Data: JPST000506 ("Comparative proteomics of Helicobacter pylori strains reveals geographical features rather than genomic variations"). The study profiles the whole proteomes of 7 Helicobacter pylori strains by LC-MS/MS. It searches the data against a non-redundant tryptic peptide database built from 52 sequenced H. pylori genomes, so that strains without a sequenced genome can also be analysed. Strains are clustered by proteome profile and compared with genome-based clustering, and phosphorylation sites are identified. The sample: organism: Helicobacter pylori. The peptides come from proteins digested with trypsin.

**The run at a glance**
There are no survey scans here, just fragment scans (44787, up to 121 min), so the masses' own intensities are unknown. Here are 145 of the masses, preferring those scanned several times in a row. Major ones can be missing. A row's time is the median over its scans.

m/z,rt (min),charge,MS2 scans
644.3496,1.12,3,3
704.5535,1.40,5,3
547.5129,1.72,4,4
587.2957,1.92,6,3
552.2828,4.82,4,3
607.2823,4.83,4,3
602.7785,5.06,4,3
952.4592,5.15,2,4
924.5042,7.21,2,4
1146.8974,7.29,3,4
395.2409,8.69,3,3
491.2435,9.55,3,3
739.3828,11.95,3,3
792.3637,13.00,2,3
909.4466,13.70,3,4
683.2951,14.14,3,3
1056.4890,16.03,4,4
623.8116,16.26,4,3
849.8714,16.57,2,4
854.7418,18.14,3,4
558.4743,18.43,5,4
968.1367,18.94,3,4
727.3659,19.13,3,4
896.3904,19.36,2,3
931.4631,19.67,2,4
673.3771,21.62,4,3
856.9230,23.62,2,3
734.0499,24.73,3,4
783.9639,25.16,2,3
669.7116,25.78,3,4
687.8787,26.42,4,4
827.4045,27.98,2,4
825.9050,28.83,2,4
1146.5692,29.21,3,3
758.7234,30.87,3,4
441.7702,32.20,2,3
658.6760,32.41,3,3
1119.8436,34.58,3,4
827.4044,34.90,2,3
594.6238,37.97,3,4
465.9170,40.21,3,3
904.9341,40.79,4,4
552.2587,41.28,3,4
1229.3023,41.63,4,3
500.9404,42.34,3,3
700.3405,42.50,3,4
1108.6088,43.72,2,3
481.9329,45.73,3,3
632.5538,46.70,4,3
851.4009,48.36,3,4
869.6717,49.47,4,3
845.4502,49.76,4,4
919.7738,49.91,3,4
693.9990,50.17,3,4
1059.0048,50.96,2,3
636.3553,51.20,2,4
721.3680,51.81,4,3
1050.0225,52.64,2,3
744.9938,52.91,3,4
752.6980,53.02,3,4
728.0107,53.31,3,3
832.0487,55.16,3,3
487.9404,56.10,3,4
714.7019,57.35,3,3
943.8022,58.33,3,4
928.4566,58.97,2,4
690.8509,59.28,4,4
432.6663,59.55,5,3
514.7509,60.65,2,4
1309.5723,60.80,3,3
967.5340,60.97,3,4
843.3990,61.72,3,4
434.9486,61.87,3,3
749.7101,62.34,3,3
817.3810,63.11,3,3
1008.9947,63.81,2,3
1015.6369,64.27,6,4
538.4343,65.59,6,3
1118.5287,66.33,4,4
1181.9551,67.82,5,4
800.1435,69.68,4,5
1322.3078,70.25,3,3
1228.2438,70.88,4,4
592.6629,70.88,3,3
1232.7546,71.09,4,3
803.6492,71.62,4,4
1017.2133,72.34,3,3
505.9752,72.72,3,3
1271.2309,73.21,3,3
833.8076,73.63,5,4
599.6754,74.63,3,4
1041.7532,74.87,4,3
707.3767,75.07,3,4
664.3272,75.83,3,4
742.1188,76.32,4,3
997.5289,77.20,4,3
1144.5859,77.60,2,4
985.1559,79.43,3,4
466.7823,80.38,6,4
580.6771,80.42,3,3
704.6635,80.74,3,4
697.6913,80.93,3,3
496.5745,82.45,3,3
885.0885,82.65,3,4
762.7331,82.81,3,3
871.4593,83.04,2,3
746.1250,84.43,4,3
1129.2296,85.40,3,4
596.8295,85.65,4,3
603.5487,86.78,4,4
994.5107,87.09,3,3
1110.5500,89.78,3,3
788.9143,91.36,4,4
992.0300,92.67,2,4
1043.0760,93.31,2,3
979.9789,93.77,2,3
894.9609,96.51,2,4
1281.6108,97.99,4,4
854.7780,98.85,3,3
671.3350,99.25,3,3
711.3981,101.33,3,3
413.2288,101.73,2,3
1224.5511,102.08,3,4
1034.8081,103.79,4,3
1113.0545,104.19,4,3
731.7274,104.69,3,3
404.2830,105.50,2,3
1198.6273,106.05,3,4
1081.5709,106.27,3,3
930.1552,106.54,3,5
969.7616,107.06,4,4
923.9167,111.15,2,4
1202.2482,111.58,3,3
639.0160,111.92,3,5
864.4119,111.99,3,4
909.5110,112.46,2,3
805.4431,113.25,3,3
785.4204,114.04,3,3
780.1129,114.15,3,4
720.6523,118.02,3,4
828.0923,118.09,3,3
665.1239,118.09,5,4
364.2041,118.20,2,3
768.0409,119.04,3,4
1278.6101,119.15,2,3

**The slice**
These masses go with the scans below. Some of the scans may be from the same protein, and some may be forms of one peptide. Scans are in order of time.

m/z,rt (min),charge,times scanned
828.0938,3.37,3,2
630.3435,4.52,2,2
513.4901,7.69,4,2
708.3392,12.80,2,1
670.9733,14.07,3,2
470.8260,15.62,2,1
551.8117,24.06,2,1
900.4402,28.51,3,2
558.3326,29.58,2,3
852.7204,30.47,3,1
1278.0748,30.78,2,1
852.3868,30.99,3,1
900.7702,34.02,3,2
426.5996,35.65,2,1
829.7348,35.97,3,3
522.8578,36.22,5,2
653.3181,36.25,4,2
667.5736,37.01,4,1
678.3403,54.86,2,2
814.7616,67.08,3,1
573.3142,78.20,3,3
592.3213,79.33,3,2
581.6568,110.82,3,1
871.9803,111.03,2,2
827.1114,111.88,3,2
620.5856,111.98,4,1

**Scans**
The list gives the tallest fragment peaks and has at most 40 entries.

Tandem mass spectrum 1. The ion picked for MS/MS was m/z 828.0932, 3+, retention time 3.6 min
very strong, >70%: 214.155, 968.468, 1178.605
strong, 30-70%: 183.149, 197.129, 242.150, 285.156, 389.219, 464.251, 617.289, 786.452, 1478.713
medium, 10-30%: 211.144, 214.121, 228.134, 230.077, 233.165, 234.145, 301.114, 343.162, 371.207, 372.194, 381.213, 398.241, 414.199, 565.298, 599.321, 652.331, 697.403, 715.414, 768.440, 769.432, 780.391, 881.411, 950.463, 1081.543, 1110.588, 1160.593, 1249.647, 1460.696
Call: no peptide assigned

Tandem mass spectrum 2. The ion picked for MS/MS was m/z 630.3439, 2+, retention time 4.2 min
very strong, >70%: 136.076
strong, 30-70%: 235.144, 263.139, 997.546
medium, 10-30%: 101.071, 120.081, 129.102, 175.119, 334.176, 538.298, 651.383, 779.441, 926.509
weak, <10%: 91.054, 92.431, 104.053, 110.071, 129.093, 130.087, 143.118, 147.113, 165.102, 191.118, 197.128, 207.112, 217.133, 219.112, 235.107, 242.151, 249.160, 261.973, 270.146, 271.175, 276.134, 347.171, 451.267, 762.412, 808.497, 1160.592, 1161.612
Call: VYAFQISYLR
Confidence: secure, 99%
Source protein: Outer membrane protein HorJ (horJ, A0A238GX62)
Peak identities: 101.071 -> immonium Q, 120.081 -> immonium F, 136.076 -> immonium Y, 175.119 -> y1, 191.118 -> internal-AF-CO, 207.112 -> internal-YA-CO, 219.112 -> internal-AF, 235.107 -> internal-YA, 235.144 -> a2, 242.151 -> internal-QI, 263.139 -> b2, 271.175 -> y2-NH3, 276.134 -> internal-FQ, 334.176 -> b3, 347.171 -> internal-AFQ, 451.267 -> y3, 538.298 -> y4, 651.383 -> y5, 762.412 -> y6-NH3, 779.441 -> y6, 926.509 -> y7, 997.546 -> y8

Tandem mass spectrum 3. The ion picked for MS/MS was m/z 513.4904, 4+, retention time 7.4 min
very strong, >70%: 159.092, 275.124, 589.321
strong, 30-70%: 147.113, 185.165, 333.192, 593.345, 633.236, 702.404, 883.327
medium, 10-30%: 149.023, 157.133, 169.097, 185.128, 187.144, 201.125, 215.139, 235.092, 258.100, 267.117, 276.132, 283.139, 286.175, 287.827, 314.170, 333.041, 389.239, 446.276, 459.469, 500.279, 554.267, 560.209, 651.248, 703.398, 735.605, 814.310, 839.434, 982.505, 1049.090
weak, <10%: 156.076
Call: HHSDSSYSPANFQFLWK
Confidence: secure, 99%
Source protein: Outer membrane protein HorJ (horJ, A0A238GX62)
Peak identities: 147.113 -> y1, 159.092 -> immonium W, 169.097 -> internal-PA, 275.124 -> b2, 276.132 -> internal-FQ, 283.139 -> internal-PAN, 333.192 -> y2, 446.276 -> y3, 593.345 -> y4, 633.236 -> b6-H2O, 651.248 -> b6, 814.310 -> b7, 883.327 -> b8-H2O, 982.505 -> y7

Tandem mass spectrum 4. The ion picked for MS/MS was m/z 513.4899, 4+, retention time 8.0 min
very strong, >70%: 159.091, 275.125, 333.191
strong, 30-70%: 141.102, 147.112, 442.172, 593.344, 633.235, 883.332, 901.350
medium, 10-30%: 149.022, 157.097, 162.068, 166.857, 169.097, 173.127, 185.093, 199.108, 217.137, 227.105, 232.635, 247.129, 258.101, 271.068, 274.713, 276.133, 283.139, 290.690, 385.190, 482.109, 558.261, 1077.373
Same precursor as scan 3. Shared peaks include that scan's b2, y1, y2 and y4.
Call: HHSDSSYSPANFQFLWK
Confidence: probable, 90%
Source protein: Outer membrane protein HorJ (horJ, A0A238GX62)
Peak identities: 141.102 -> internal-PA-CO, 147.112 -> y1, 157.097 -> internal-SP-CO, 159.091 -> immonium W, 169.097 -> internal-PA, 185.093 -> internal-SP, 247.129 -> a2, 275.125 -> b2, 276.133 -> internal-FQ, 283.139 -> internal-PAN, 333.191 -> y2, 442.172 -> b8-H2O++, 593.344 -> y4, 633.235 -> b6-H2O, 883.332 -> b8-H2O, 901.350 -> b8

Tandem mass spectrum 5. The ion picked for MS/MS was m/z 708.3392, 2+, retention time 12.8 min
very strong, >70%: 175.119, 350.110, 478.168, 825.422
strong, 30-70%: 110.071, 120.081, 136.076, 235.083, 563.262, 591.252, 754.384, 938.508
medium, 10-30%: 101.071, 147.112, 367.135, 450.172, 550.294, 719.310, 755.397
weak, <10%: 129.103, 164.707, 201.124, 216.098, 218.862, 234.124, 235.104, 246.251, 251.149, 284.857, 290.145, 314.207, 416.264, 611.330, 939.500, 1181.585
Call: HN(-nh3)DQIAGFFIDR
Confidence: favoured, 75%
Also possible: other [outside chance, 25%]
Source protein: Chemotaxis protein CheW (cheW, O25152), if the peptide is right
Peak identities: 101.071 -> immonium Q, 110.071 -> immonium H, 120.081 -> immonium F, 175.119 -> y1, 235.083 -> b2, 290.145 -> y2, 350.110 -> b3, 450.172 -> a4, 478.168 -> b4, 550.294 -> y4, 591.252 -> b5, 719.310 -> b7, 754.384 -> y6, 825.422 -> y7, 938.508 -> y8, 1181.585 -> y10

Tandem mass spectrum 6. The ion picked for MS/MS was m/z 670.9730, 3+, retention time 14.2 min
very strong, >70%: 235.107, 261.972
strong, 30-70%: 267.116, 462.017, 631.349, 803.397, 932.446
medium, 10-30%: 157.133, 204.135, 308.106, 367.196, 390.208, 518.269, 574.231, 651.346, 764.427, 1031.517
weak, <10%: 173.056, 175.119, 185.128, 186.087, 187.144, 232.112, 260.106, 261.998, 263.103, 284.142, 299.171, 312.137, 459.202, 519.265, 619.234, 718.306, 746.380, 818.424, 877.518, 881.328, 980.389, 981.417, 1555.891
Call: no confident match

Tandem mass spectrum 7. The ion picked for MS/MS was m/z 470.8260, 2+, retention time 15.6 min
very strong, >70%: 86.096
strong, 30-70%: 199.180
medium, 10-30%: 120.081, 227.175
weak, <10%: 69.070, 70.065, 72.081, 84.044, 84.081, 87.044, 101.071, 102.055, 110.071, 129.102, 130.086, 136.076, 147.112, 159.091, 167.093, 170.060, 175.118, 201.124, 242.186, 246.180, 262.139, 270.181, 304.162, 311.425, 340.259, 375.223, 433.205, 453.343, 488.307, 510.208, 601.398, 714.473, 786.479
Call: IILLLIDK
Confidence: secure, 99%
Source protein: Thymidylate kinase (tmk, O26009)
Peak identities: 84.081 -> immonium K-NH3, 86.096 -> immonium L/I, 129.102 -> y1-H2O, 130.086 -> y1-NH3, 147.112 -> y1, 199.180 -> a2, 227.175 -> b2, 262.139 -> y2, 340.259 -> b3, 375.223 -> y3, 453.343 -> b4, 488.307 -> y4, 714.473 -> y6

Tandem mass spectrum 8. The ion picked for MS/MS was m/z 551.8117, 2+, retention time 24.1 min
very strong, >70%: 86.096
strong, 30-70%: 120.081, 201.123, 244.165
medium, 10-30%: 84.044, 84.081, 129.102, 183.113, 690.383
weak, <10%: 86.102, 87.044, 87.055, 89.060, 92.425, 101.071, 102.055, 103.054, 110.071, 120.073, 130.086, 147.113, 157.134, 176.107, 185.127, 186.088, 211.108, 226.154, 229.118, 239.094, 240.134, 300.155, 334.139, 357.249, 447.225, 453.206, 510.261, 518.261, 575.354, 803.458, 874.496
Call: EVALDAFLPK
Confidence: secure, 99%
Source protein: carbonic anhydrase (BB413_06465, A0A2A6XFN4)
Peak identities: 84.044 -> immonium E-H2O, 84.081 -> immonium K-NH3, 86.096 -> immonium L/I, 102.055 -> a1, 120.081 -> immonium F, 129.102 -> y1-H2O, 130.086 -> y1-NH3, 147.113 -> y1, 157.134 -> internal-AL-CO, 185.127 -> internal-AL, 201.123 -> a2, 211.108 -> b2-H2O, 226.154 -> y2-H2O, 229.118 -> b2, 244.165 -> y2, 300.155 -> b3, 334.139 -> internal-DAF, 357.249 -> y3, 447.225 -> internal-LDAF, 575.354 -> y5, 690.383 -> y6, 803.458 -> y7, 874.496 -> y8

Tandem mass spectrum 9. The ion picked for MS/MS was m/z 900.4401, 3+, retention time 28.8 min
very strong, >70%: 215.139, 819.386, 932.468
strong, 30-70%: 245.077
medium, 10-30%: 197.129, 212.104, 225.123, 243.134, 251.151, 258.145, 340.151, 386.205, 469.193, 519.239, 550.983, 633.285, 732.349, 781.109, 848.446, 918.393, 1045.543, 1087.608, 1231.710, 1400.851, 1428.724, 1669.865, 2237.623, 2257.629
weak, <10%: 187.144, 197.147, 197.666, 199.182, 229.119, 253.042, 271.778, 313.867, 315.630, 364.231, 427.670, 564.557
Call: ELDEYEELHLPNATLISVNDQEK
Confidence: probable, 90%
Source protein: Rhodanese-like domain-containing protein (ECC12_05255, A0A438PSP6)
Peak identities: 212.104 -> internal-PN, 215.139 -> a2, 225.123 -> b2-H2O, 229.119 -> internal-LD, 243.134 -> b2, 245.077 -> internal-DE, 251.151 -> internal-LH, 258.145 -> y2-H2O, 340.151 -> b3-H2O, 364.231 -> internal-LHL, 386.205 -> y3-H2O, 469.193 -> b4-H2O, 519.239 -> y4, 633.285 -> y5, 732.349 -> y6, 819.386 -> y7, 932.468 -> y8, 1045.543 -> y9, 1428.724 -> y13

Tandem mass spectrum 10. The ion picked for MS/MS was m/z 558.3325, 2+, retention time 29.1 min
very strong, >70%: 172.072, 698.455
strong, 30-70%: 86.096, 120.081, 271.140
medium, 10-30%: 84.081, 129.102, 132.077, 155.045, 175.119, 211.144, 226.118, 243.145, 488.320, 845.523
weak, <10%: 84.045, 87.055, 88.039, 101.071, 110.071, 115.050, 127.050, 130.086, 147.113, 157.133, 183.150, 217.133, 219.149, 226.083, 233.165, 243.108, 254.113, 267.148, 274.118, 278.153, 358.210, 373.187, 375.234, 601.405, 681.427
Call: GNVFPLISLR
Confidence: secure, 99%
Source protein: Chemotaxis protein CheW (cheW, O25152)
Peak identities: 86.096 -> immonium L/I, 87.055 -> immonium N, 120.081 -> immonium F, 155.045 -> b2-NH3, 172.072 -> b2, 175.119 -> y1, 183.150 -> internal-PL-CO, 211.144 -> internal-PL, 243.145 -> a3, 254.113 -> b3-NH3, 271.140 -> b3, 358.210 -> y3-NH3, 375.234 -> y3, 488.320 -> y4, 601.405 -> y5, 681.427 -> y6-NH3, 698.455 -> y6, 845.523 -> y7

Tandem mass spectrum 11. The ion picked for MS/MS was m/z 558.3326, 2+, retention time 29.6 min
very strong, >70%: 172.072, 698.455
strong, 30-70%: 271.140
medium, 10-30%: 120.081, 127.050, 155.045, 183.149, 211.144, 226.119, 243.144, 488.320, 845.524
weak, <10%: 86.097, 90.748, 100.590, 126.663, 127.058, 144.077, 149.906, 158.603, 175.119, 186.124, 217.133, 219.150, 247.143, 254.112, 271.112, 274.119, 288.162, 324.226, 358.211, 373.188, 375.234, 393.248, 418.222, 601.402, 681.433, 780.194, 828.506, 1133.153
The same precursor as scan 10. Shared peaks include scan 10's b2, b3, y1, y3, y4, y5, y6 and y7.
Call: GNVFPLISLR
Confidence: secure, 99%
Source protein: Chemotaxis protein CheW (cheW, O25152)
Peak identities: 86.097 -> immonium L/I, 120.081 -> immonium F, 144.077 -> a2, 155.045 -> b2-NH3, 172.072 -> b2, 175.119 -> y1, 183.149 -> internal-PL-CO, 211.144 -> internal-PL, 219.150 -> internal-VF-CO, 243.144 -> a3, 247.143 -> internal-VF, 254.112 -> b3-NH3, 271.140 -> b3, 324.226 -> internal-PLI, 358.211 -> y3-NH3, 375.234 -> y3, 488.320 -> y4, 601.402 -> y5, 681.433 -> y6-NH3, 698.455 -> y6, 845.524 -> y7

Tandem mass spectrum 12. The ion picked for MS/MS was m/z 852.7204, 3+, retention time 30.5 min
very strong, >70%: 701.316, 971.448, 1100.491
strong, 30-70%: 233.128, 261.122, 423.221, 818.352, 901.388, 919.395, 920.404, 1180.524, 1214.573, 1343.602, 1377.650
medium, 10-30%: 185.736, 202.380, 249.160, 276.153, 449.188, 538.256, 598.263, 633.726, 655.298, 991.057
Call: SMHELGYTPYYLEGNVYDFEK as its M+1 isotope
Confidence: secure, 99%
Source protein: Rhodanese-like domain-containing protein (ECC12_05255, A0A438PSP6)
Peak identities: 233.128 -> internal-PY-CO, 261.122 -> internal-PY, 276.153 -> y2, 423.221 -> y3, 538.256 -> y4, 598.263 -> b5, 655.298 -> b6, 701.316 -> y5, 818.352 -> b7, 901.388 -> b8-H2O, 919.395 -> b8, 920.404 -> b8 isotope, 971.448 -> y8, 1100.491 -> y9

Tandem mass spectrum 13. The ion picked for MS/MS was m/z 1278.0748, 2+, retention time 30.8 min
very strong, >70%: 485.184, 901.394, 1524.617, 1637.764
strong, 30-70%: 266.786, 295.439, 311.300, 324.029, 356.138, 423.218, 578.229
Call: SMHELGYTPYYLEGNVYDFEK
Confidence: uncertain, 60%
Also possible: other [uncertain, 40%]
Source protein: Rhodanese-like domain-containing protein (ECC12_05255, A0A438PSP6), if the peptide is right
Peak identities: 356.138 -> b3, 423.218 -> y3, 485.184 -> b4, 901.394 -> b8-H2O

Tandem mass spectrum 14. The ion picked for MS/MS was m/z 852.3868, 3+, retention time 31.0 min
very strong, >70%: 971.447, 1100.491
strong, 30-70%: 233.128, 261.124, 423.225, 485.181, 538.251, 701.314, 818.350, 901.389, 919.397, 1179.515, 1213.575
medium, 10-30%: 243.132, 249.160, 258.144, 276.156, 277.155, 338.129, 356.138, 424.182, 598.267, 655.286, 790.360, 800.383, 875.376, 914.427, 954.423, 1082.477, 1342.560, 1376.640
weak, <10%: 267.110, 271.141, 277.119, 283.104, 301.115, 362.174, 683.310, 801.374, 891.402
Call: SMHELGYTPYYLEGNVYDFEK
Confidence: secure, 99%
Source protein: Rhodanese-like domain-containing protein (ECC12_05255, A0A438PSP6)
Peak identities: 233.128 -> internal-PY-CO, 243.132 -> internal-EL, 249.160 -> internal-YL-CO, 258.144 -> y2-H2O, 261.124 -> internal-PY, 267.110 -> internal-HE, 271.141 -> internal-GNV, 276.156 -> y2, 277.119 -> internal-FE, 277.155 -> internal-YL, 283.104 -> internal-EGN-H2O, 301.115 -> internal-EGN, 338.129 -> b3-H2O, 356.138 -> b3, 362.174 -> internal-YTP, 423.225 -> y3, 485.181 -> b4, 538.251 -> y4, 598.267 -> b5, 655.286 -> b6, 683.310 -> y5-H2O, 701.314 -> y5, 790.360 -> a7, 800.383 -> y6, 818.350 -> b7, 891.402 -> a8, 901.389 -> b8-H2O, 914.427 -> y7, 919.397 -> b8, 954.423 -> y8-NH3, 971.447 -> y8, 1082.477 -> y9-H2O, 1100.491 -> y9, 1179.515 -> b10, 1213.575 -> y10, 1376.640 -> y11

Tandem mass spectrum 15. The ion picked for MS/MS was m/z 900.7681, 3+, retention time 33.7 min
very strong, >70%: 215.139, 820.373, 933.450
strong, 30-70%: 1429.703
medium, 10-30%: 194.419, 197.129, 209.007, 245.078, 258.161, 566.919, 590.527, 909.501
Call: ELDEYEELHLPNATLISVDDQEK
Confidence: uncertain, 60%
Also possible: other [uncertain, 40%]
Source protein: Rhodanese-like domain-containing protein (ECC12_05255, A0A438PSP6) (or a close relative), if the peptide is right
Peak identities: 215.139 -> a2, 245.078 -> internal-DE, 820.373 -> y7, 933.450 -> y8, 1429.703 -> y13

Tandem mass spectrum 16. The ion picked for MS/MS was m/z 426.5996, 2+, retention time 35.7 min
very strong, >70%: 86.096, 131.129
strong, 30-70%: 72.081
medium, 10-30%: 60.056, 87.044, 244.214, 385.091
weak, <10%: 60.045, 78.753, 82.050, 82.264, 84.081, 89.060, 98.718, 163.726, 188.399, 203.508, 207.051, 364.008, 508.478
Call: not identified

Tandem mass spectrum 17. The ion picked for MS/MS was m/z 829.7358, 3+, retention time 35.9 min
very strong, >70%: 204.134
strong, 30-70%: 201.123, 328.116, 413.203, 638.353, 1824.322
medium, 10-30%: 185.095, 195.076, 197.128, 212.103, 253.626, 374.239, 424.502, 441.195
Call: (pyro)-QTDIDPVPETLSDNNNLTYGIGK
Confidence: uncertain, 60%
Also possible: other [uncertain, 40%]
Source protein: Chemotaxis protein CheW (cheW, O25152), if the peptide is right
Peak identities: 185.095 -> a2, 195.076 -> b2-H2O, 197.128 -> internal-PV, 201.123 -> internal-LS, 204.134 -> y2, 328.116 -> b3, 374.239 -> y4, 413.203 -> a4, 441.195 -> b4, 638.353 -> y6

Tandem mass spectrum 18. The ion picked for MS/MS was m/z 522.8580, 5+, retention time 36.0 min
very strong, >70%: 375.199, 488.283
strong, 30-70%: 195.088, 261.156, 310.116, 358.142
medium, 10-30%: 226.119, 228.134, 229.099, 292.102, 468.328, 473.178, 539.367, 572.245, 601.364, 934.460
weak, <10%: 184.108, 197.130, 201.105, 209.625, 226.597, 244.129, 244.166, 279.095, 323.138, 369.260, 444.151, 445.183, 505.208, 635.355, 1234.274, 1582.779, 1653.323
Call: GHDYVLDNVHFHAPMEFLINNK
Confidence: probable, 90%
Source protein: carbonic anhydrase (BB413_06465, A0A2A6XFN4)
Peak identities: 195.088 -> b2, 201.105 -> internal-PM-CO, 228.134 -> internal-IN, 229.099 -> internal-PM, 244.129 -> y2-NH3, 261.156 -> y2, 279.095 -> internal-DY, 292.102 -> b3-H2O, 310.116 -> b3, 358.142 -> internal-PME, 375.199 -> y3, 445.183 -> a4, 473.178 -> b4, 488.283 -> y4, 505.208 -> internal-PMEF, 572.245 -> b5, 601.364 -> y5

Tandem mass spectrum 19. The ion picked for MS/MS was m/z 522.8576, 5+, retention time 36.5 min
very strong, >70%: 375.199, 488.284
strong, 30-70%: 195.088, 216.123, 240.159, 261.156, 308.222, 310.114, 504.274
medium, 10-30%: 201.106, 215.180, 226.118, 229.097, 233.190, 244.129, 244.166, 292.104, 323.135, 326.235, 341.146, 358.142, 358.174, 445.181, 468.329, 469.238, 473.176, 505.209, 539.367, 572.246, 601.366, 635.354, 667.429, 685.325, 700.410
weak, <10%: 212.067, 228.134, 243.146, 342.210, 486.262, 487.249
The same precursor as scan 18. Recurring here: scan 18's b2, b3, b4, b5, y2, y3, y4 and y5.
Call: GHDYVLDNVHFHAPMEFLINNK
Confidence: probable, 90%
Source protein: carbonic anhydrase (BB413_06465, A0A2A6XFN4)
Peak identities: 195.088 -> b2, 228.134 -> internal-IN, 243.146 -> y2-H2O, 244.129 -> y2-NH3, 261.156 -> y2, 292.104 -> b3-H2O, 310.114 -> b3, 358.142 -> internal-PME, 358.174 -> y3-NH3, 375.199 -> y3, 445.181 -> a4, 473.176 -> b4, 488.284 -> y4, 505.209 -> internal-PMEF, 572.246 -> b5, 601.366 -> y5, 685.325 -> b6

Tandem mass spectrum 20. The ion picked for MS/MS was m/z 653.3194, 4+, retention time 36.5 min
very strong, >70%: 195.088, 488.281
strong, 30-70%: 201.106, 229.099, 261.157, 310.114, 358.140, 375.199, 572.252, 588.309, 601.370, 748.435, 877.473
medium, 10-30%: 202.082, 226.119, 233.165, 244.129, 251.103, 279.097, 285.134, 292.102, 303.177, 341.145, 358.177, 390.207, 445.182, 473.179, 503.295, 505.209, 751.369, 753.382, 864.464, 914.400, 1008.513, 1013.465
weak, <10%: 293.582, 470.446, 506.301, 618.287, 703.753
The same neutral mass as scan 19, at another charge and at about the same time. Recurring here: that scan's b2, b3, b4, b5, y2, y3, y4 and y5.
Call: GHDYVLDNVHFHAPMEFLINNK
Confidence: secure, 99%
Source protein: carbonic anhydrase (BB413_06465, A0A2A6XFN4)
Peak identities: 195.088 -> b2, 201.106 -> internal-PM-CO, 229.099 -> internal-PM, 244.129 -> y2-NH3, 251.103 -> internal-DY-CO, 261.157 -> y2, 279.097 -> internal-DY, 285.134 -> internal-HF, 292.102 -> b3-H2O, 310.114 -> b3, 358.140 -> internal-PME, 358.177 -> y3-NH3, 375.199 -> y3, 445.182 -> a4, 473.179 -> b4, 488.281 -> y4, 505.209 -> internal-PMEF, 572.252 -> b5, 601.370 -> y5, 748.435 -> y6, 877.473 -> y7, 914.400 -> b8, 1008.513 -> y8, 1013.465 -> b9

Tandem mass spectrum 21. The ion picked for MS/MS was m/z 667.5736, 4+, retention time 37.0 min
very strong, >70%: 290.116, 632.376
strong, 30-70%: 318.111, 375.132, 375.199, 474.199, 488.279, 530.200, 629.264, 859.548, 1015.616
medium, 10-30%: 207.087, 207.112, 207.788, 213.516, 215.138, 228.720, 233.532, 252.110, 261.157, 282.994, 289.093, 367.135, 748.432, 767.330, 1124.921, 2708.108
Call: (cam)-GHDYVLDNVHFHAPMEFLINNK
Confidence: outside chance, 25%
Also possible: GH(cam)DYVLDNVHFHAPMEFLINNK [outside chance, 10%]; other [favoured, 65%]
Localization is not certain.
Source protein: carbonic anhydrase (BB413_06465, A0A2A6XFN4), if the peptide is right
Peak identities under the best match: 252.110 -> b2, 261.157 -> y2, 367.135 -> b3, 375.199 -> y3, 488.279 -> y4, 530.200 -> b4, 629.264 -> b5, 748.432 -> y6

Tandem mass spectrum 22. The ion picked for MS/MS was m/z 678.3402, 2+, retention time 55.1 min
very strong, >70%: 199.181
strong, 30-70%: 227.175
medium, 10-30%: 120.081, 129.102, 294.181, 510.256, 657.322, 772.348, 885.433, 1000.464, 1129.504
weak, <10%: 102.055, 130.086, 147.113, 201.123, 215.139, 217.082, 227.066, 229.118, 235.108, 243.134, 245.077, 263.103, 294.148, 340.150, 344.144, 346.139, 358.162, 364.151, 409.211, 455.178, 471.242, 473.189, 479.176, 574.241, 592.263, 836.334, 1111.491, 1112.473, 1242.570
Call: LLEDLDFTDFK
Confidence: secure, 99%
Source protein: 4-hydroxy-3-methylbut-2-en-1-yl diphosphate synthase (flavodoxin) (ispG, Q9ZLL0)
Peak identities: 102.055 -> immonium E, 120.081 -> immonium F, 129.102 -> y1-H2O, 130.086 -> y1-NH3, 147.113 -> y1, 199.181 -> a2, 201.123 -> internal-DL-CO, 215.139 -> internal-LE-CO, 217.082 -> internal-TD, 227.066 -> internal-ED-H2O, 227.175 -> b2, 229.118 -> internal-DL, 235.108 -> internal-DF-CO, 243.134 -> internal-LE, 245.077 -> internal-ED, 263.103 -> internal-DF, 294.181 -> y2, 340.150 -> internal-LED-H2O, 344.144 -> internal-DLD, 346.139 -> internal-DFT-H2O, 358.162 -> internal-LED, 364.151 -> internal-DFT, 409.211 -> y3, 471.242 -> b4, 473.189 -> internal-EDLD, 479.176 -> internal-DFTD, 510.256 -> y4, 657.322 -> y5, 772.348 -> y6, 885.433 -> y7, 1000.464 -> y8, 1111.491 -> y9-H2O, 1112.473 -> y9-NH3, 1129.504 -> y9

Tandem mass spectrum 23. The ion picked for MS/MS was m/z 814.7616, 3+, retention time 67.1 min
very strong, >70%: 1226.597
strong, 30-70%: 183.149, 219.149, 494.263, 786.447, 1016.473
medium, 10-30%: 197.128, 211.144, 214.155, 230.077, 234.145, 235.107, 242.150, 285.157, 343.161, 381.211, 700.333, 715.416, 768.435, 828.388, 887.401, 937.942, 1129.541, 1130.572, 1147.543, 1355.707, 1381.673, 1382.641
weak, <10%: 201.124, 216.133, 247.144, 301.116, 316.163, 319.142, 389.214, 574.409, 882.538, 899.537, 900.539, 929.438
Call: QIFIGGVAIGGDAP(ox)ISTQSMTFSK as its M+1 isotope
Confidence: favoured, 70%
Also possible: other [outside chance, 30%]
Source protein: 4-hydroxy-3-methylbut-2-en-1-yl diphosphate synthase (flavodoxin) (ispG, Q9ZLL0), if the peptide is right
Peak identities: 214.155 -> a2, 216.133 -> y2-H2O, 230.077 -> internal-GGD, 234.145 -> y2, 242.150 -> b2, 285.157 -> internal-GGVA, 301.116 -> internal-GGDA, 343.161 -> internal-IGGD, 381.211 -> y3, 389.214 -> b3, 700.333 -> y6, 715.416 -> b7, 768.435 -> b8-H2O, 786.447 -> b8, 828.388 -> y7, 899.537 -> b9, 900.539 -> b9 isotope, 929.438 -> y8, 1016.473 -> y9, 1129.541 -> y10

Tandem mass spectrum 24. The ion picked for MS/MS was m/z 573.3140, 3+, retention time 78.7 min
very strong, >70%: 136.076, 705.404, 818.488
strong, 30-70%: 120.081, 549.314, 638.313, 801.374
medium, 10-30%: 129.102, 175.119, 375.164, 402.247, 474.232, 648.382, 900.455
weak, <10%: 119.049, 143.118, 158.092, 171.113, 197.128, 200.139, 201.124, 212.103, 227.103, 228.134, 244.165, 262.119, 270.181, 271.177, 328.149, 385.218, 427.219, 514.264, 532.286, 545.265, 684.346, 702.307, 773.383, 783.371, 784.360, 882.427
Call: VPETPNYVLGVFNLR
Confidence: secure, 99%
Source protein: Chemotaxis protein CheW (cheW, O25152)
Peak identities: 120.081 -> immonium F, 136.076 -> immonium Y, 143.118 -> internal-LG-CO, 158.092 -> y1-NH3, 171.113 -> internal-LG, 175.119 -> y1, 197.128 -> b2, 200.139 -> internal-NL-CO, 212.103 -> internal-PN, 227.103 -> internal-PE, 228.134 -> internal-NL, 262.119 -> internal-FN, 270.181 -> internal-VLG, 271.177 -> y2-NH3, 328.149 -> internal-PET, 375.164 -> internal-PNY, 385.218 -> y3-NH3, 402.247 -> y3, 427.219 -> b4, 474.232 -> internal-PNYV, 532.286 -> y4-NH3, 549.314 -> y4, 638.313 -> b6, 648.382 -> y5, 702.307 -> internal-PETPNY, 705.404 -> y6, 773.383 -> a7, 783.371 -> b7-H2O, 801.374 -> b7, 818.488 -> y7

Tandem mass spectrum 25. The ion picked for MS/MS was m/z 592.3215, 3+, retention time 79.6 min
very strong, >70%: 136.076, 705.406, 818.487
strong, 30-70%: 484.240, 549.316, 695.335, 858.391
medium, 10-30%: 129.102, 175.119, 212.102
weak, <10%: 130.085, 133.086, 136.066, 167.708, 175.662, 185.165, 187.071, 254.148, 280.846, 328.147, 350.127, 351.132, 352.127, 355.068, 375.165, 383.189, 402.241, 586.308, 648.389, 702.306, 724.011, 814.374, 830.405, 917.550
Against scan 24, the neutral mass is about 57.02 Da heavier. Shared peaks include that scan's y1, y3, y4, y5, y6 and y7. Shifted by that mass: that scan's b2 to 254.148, b4 to 484.240, b6 to 695.335, b7 to 858.391.
Call: (cam)-VPETPNYVLGVFNLR
Confidence: favoured, 75%
Also possible: other [outside chance, 25%]
Source protein: Chemotaxis protein CheW (cheW, O25152), if the peptide is right
Peak identities: 129.102 -> a1, 136.076 -> immonium Y, 175.119 -> y1, 212.102 -> internal-PN, 254.148 -> b2, 328.147 -> internal-PET, 375.165 -> internal-PNY, 383.189 -> b3, 402.241 -> y3, 484.240 -> b4, 549.316 -> y4, 586.308 -> precursor-H2O+++, 648.389 -> y5, 695.335 -> b6, 702.306 -> internal-PETPNY, 705.406 -> y6, 818.487 -> y7, 830.405 -> a7, 858.391 -> b7, 917.550 -> y8

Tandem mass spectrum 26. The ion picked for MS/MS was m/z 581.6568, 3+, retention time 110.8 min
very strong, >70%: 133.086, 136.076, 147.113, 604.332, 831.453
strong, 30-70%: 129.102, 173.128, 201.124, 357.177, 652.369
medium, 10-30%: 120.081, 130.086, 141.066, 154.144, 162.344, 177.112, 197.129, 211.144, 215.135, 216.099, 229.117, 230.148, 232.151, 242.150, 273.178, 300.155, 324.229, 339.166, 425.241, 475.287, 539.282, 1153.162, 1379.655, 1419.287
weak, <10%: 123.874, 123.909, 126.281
Call: QLDLISLENLENTLK
Confidence: probable, 90%
Source protein: Restriction endonuclease (BB451_05190, A0AB73RWL7)
Peak identities: 129.102 -> y1-H2O, 130.086 -> y1-NH3, 147.113 -> y1, 242.150 -> b2, 339.166 -> b3-H2O, 357.177 -> b3, 475.287 -> y4, 604.332 -> y5, 652.369 -> b6-H2O, 831.453 -> y7

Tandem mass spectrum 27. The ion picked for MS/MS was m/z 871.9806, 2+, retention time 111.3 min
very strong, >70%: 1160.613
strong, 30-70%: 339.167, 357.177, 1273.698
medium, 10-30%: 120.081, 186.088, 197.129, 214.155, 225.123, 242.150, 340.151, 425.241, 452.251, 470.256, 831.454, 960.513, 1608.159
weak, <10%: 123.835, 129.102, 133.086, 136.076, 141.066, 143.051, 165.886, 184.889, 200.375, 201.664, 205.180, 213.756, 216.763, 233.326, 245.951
Same neutral mass as scan 26, in a different charge state and at about the same time. The peaks in common include that scan's b2, b3 and y7.
Call: QLDLISLENLENTLK
Confidence: probable, 90%
Source protein: Restriction endonuclease (BB451_05190, A0AB73RWL7)
Peak identities: 129.102 -> y1-H2O, 214.155 -> a2, 225.123 -> b2-NH3, 242.150 -> b2, 339.167 -> b3-H2O, 340.151 -> b3-NH3, 357.177 -> b3, 452.251 -> b4-H2O, 470.256 -> b4, 831.454 -> y7, 1160.613 -> y10, 1273.698 -> y11

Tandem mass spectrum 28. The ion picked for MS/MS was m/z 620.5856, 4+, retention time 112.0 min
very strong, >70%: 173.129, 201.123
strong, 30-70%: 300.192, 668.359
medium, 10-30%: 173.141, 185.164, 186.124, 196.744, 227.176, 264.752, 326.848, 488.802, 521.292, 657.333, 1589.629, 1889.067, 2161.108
Call: SLVIYPFHLGVTEAGNLFSSSIK
Confidence: uncertain, 60%
Also possible: other [uncertain, 40%]
Source protein: a variant or close relative of 4-hydroxy-3-methylbut-2-en-1-yl diphosphate synthase (flavodoxin) (ispG, Q9ZLL0), if the peptide is right
Peak identities: 173.129 -> a2, 201.123 -> b2, 300.192 -> b3, 521.292 -> y5, 668.359 -> y6

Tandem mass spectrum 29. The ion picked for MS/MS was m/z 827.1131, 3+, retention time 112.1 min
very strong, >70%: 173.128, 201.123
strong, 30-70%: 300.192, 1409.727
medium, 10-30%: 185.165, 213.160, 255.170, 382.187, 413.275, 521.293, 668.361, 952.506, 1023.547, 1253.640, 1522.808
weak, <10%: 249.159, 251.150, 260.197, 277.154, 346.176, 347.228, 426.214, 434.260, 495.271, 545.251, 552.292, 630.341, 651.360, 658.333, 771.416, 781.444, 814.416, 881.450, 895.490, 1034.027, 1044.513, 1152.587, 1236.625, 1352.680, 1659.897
Call: SLVIYPFHLGVTEAGNLFSSSIK
Confidence: secure, 99%
Source protein: a variant or close relative of 4-hydroxy-3-methylbut-2-en-1-yl diphosphate synthase (flavodoxin) (ispG, Q9ZLL0)
Peak identities: 173.128 -> a2, 185.165 -> internal-LV-CO, 201.123 -> b2, 213.160 -> internal-LV, 249.159 -> internal-IY-CO, 251.150 -> internal-HL, 260.197 -> y2, 277.154 -> internal-IY, 300.192 -> b3, 347.228 -> y3, 382.187 -> internal-PFH, 413.275 -> b4, 434.260 -> y4, 495.271 -> internal-PFHL, 521.293 -> y5, 545.251 -> internal-YPFH, 552.292 -> internal-PFHLG, 651.360 -> internal-PFHLGV, 668.361 -> y6, 781.444 -> y7, 895.490 -> y8, 952.506 -> y9, 1023.547 -> y10, 1034.027 -> y19++, 1152.587 -> y11, 1253.640 -> y12, 1409.727 -> y14, 1522.808 -> y15

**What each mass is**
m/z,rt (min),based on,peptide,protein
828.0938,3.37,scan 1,unknown,-
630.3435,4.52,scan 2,VYAFQISYLR,horJ
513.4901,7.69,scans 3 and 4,HHSDSSYSPANFQFLWK,horJ
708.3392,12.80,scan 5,HN(-nh3)DQIAGFFIDR (uncertain),"cheW, if the peptide is right"
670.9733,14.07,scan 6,unknown,-
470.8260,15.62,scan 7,IILLLIDK,tmk
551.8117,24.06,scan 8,EVALDAFLPK,carbonic anhydrase (A0A2A6XFN4)
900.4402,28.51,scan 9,ELDEYEELHLPNATLISVNDQEK,Rhodanese-like domain-containing protein (A0A438PSP6)
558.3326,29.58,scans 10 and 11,GNVFPLISLR,cheW
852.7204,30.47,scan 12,SMHELGYTPYYLEGNVYDFEK as its M+1 isotope,Rhodanese-like domain-containing protein (A0A438PSP6)
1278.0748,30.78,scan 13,SMHELGYTPYYLEGNVYDFEK (uncertain),"Rhodanese-like domain-containing protein (A0A438PSP6), if the peptide is right"
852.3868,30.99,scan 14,SMHELGYTPYYLEGNVYDFEK,Rhodanese-like domain-containing protein (A0A438PSP6)
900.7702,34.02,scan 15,ELDEYEELHLPNATLISVDDQEK (uncertain),"Rhodanese-like domain-containing protein (A0A438PSP6) (or a close relative), if the peptide is right"
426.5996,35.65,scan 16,unknown,-
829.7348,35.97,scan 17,(pyro)-QTDIDPVPETLSDNNNLTYGIGK (uncertain),"cheW, if the peptide is right"
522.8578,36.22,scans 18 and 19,GHDYVLDNVHFHAPMEFLINNK,carbonic anhydrase (A0A2A6XFN4)
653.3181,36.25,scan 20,GHDYVLDNVHFHAPMEFLINNK,carbonic anhydrase (A0A2A6XFN4)
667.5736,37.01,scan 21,(cam)-GHDYVLDNVHFHAPMEFLINNK (only a guess),"carbonic anhydrase (A0A2A6XFN4), if the peptide is right"
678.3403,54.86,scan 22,LLEDLDFTDFK,ispG
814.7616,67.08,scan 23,QIFIGGVAIGGDAP(ox)ISTQSMTFSK as its M+1 isotope (uncertain),"ispG, if the peptide is right"
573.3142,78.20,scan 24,VPETPNYVLGVFNLR,cheW
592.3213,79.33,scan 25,(cam)-VPETPNYVLGVFNLR (uncertain),"cheW, if the peptide is right"
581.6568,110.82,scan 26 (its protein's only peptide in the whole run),QLDLISLENLENTLK,Restriction endonuclease (A0AB73RWL7) (rests on one peptide)
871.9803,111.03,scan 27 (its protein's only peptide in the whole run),QLDLISLENLENTLK,Restriction endonuclease (A0AB73RWL7) (rests on one peptide)
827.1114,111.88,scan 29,SLVIYPFHLGVTEAGNLFSSSIK,a variant or close relative of ispG
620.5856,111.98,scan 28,SLVIYPFHLGVTEAGNLFSSSIK (uncertain),"a variant or close relative of ispG, if the peptide is right"

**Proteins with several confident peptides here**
- Scans 2, 3 and 4: 2 peptides of Outer membrane protein HorJ (horJ, A0A238GX62). These scans cover residues 177-193 and 237-246 of its 248 residues.
- Scans 8, 18, 19 and 20: 2 peptides of carbonic anhydrase (BB413_06465, A0A2A6XFN4). These scans cover residues 101-122 and 170-179 of its 247 residues. Scan 21 may belong here too.
- Scans 9, 12 and 14: 2 peptides of Rhodanese-like domain-containing protein (ECC12_05255, A0A438PSP6). These scans cover residues 24-46 and 75-95 of its 126 residues. Scans 13 and 15 may belong here too.
- Scans 10, 11 and 24: 2 peptides of Chemotaxis protein CheW (cheW, O25152). These scans cover residues 59-83 of its 165 residues. Scans 5, 17 and 25 may belong here too.
- Scans 22 and 29: 2 peptides of 4-hydroxy-3-methylbut-2-en-1-yl diphosphate synthase (flavodoxin) (ispG, Q9ZLL0) or of its close relatives. Scans 23 and 28 may belong here too.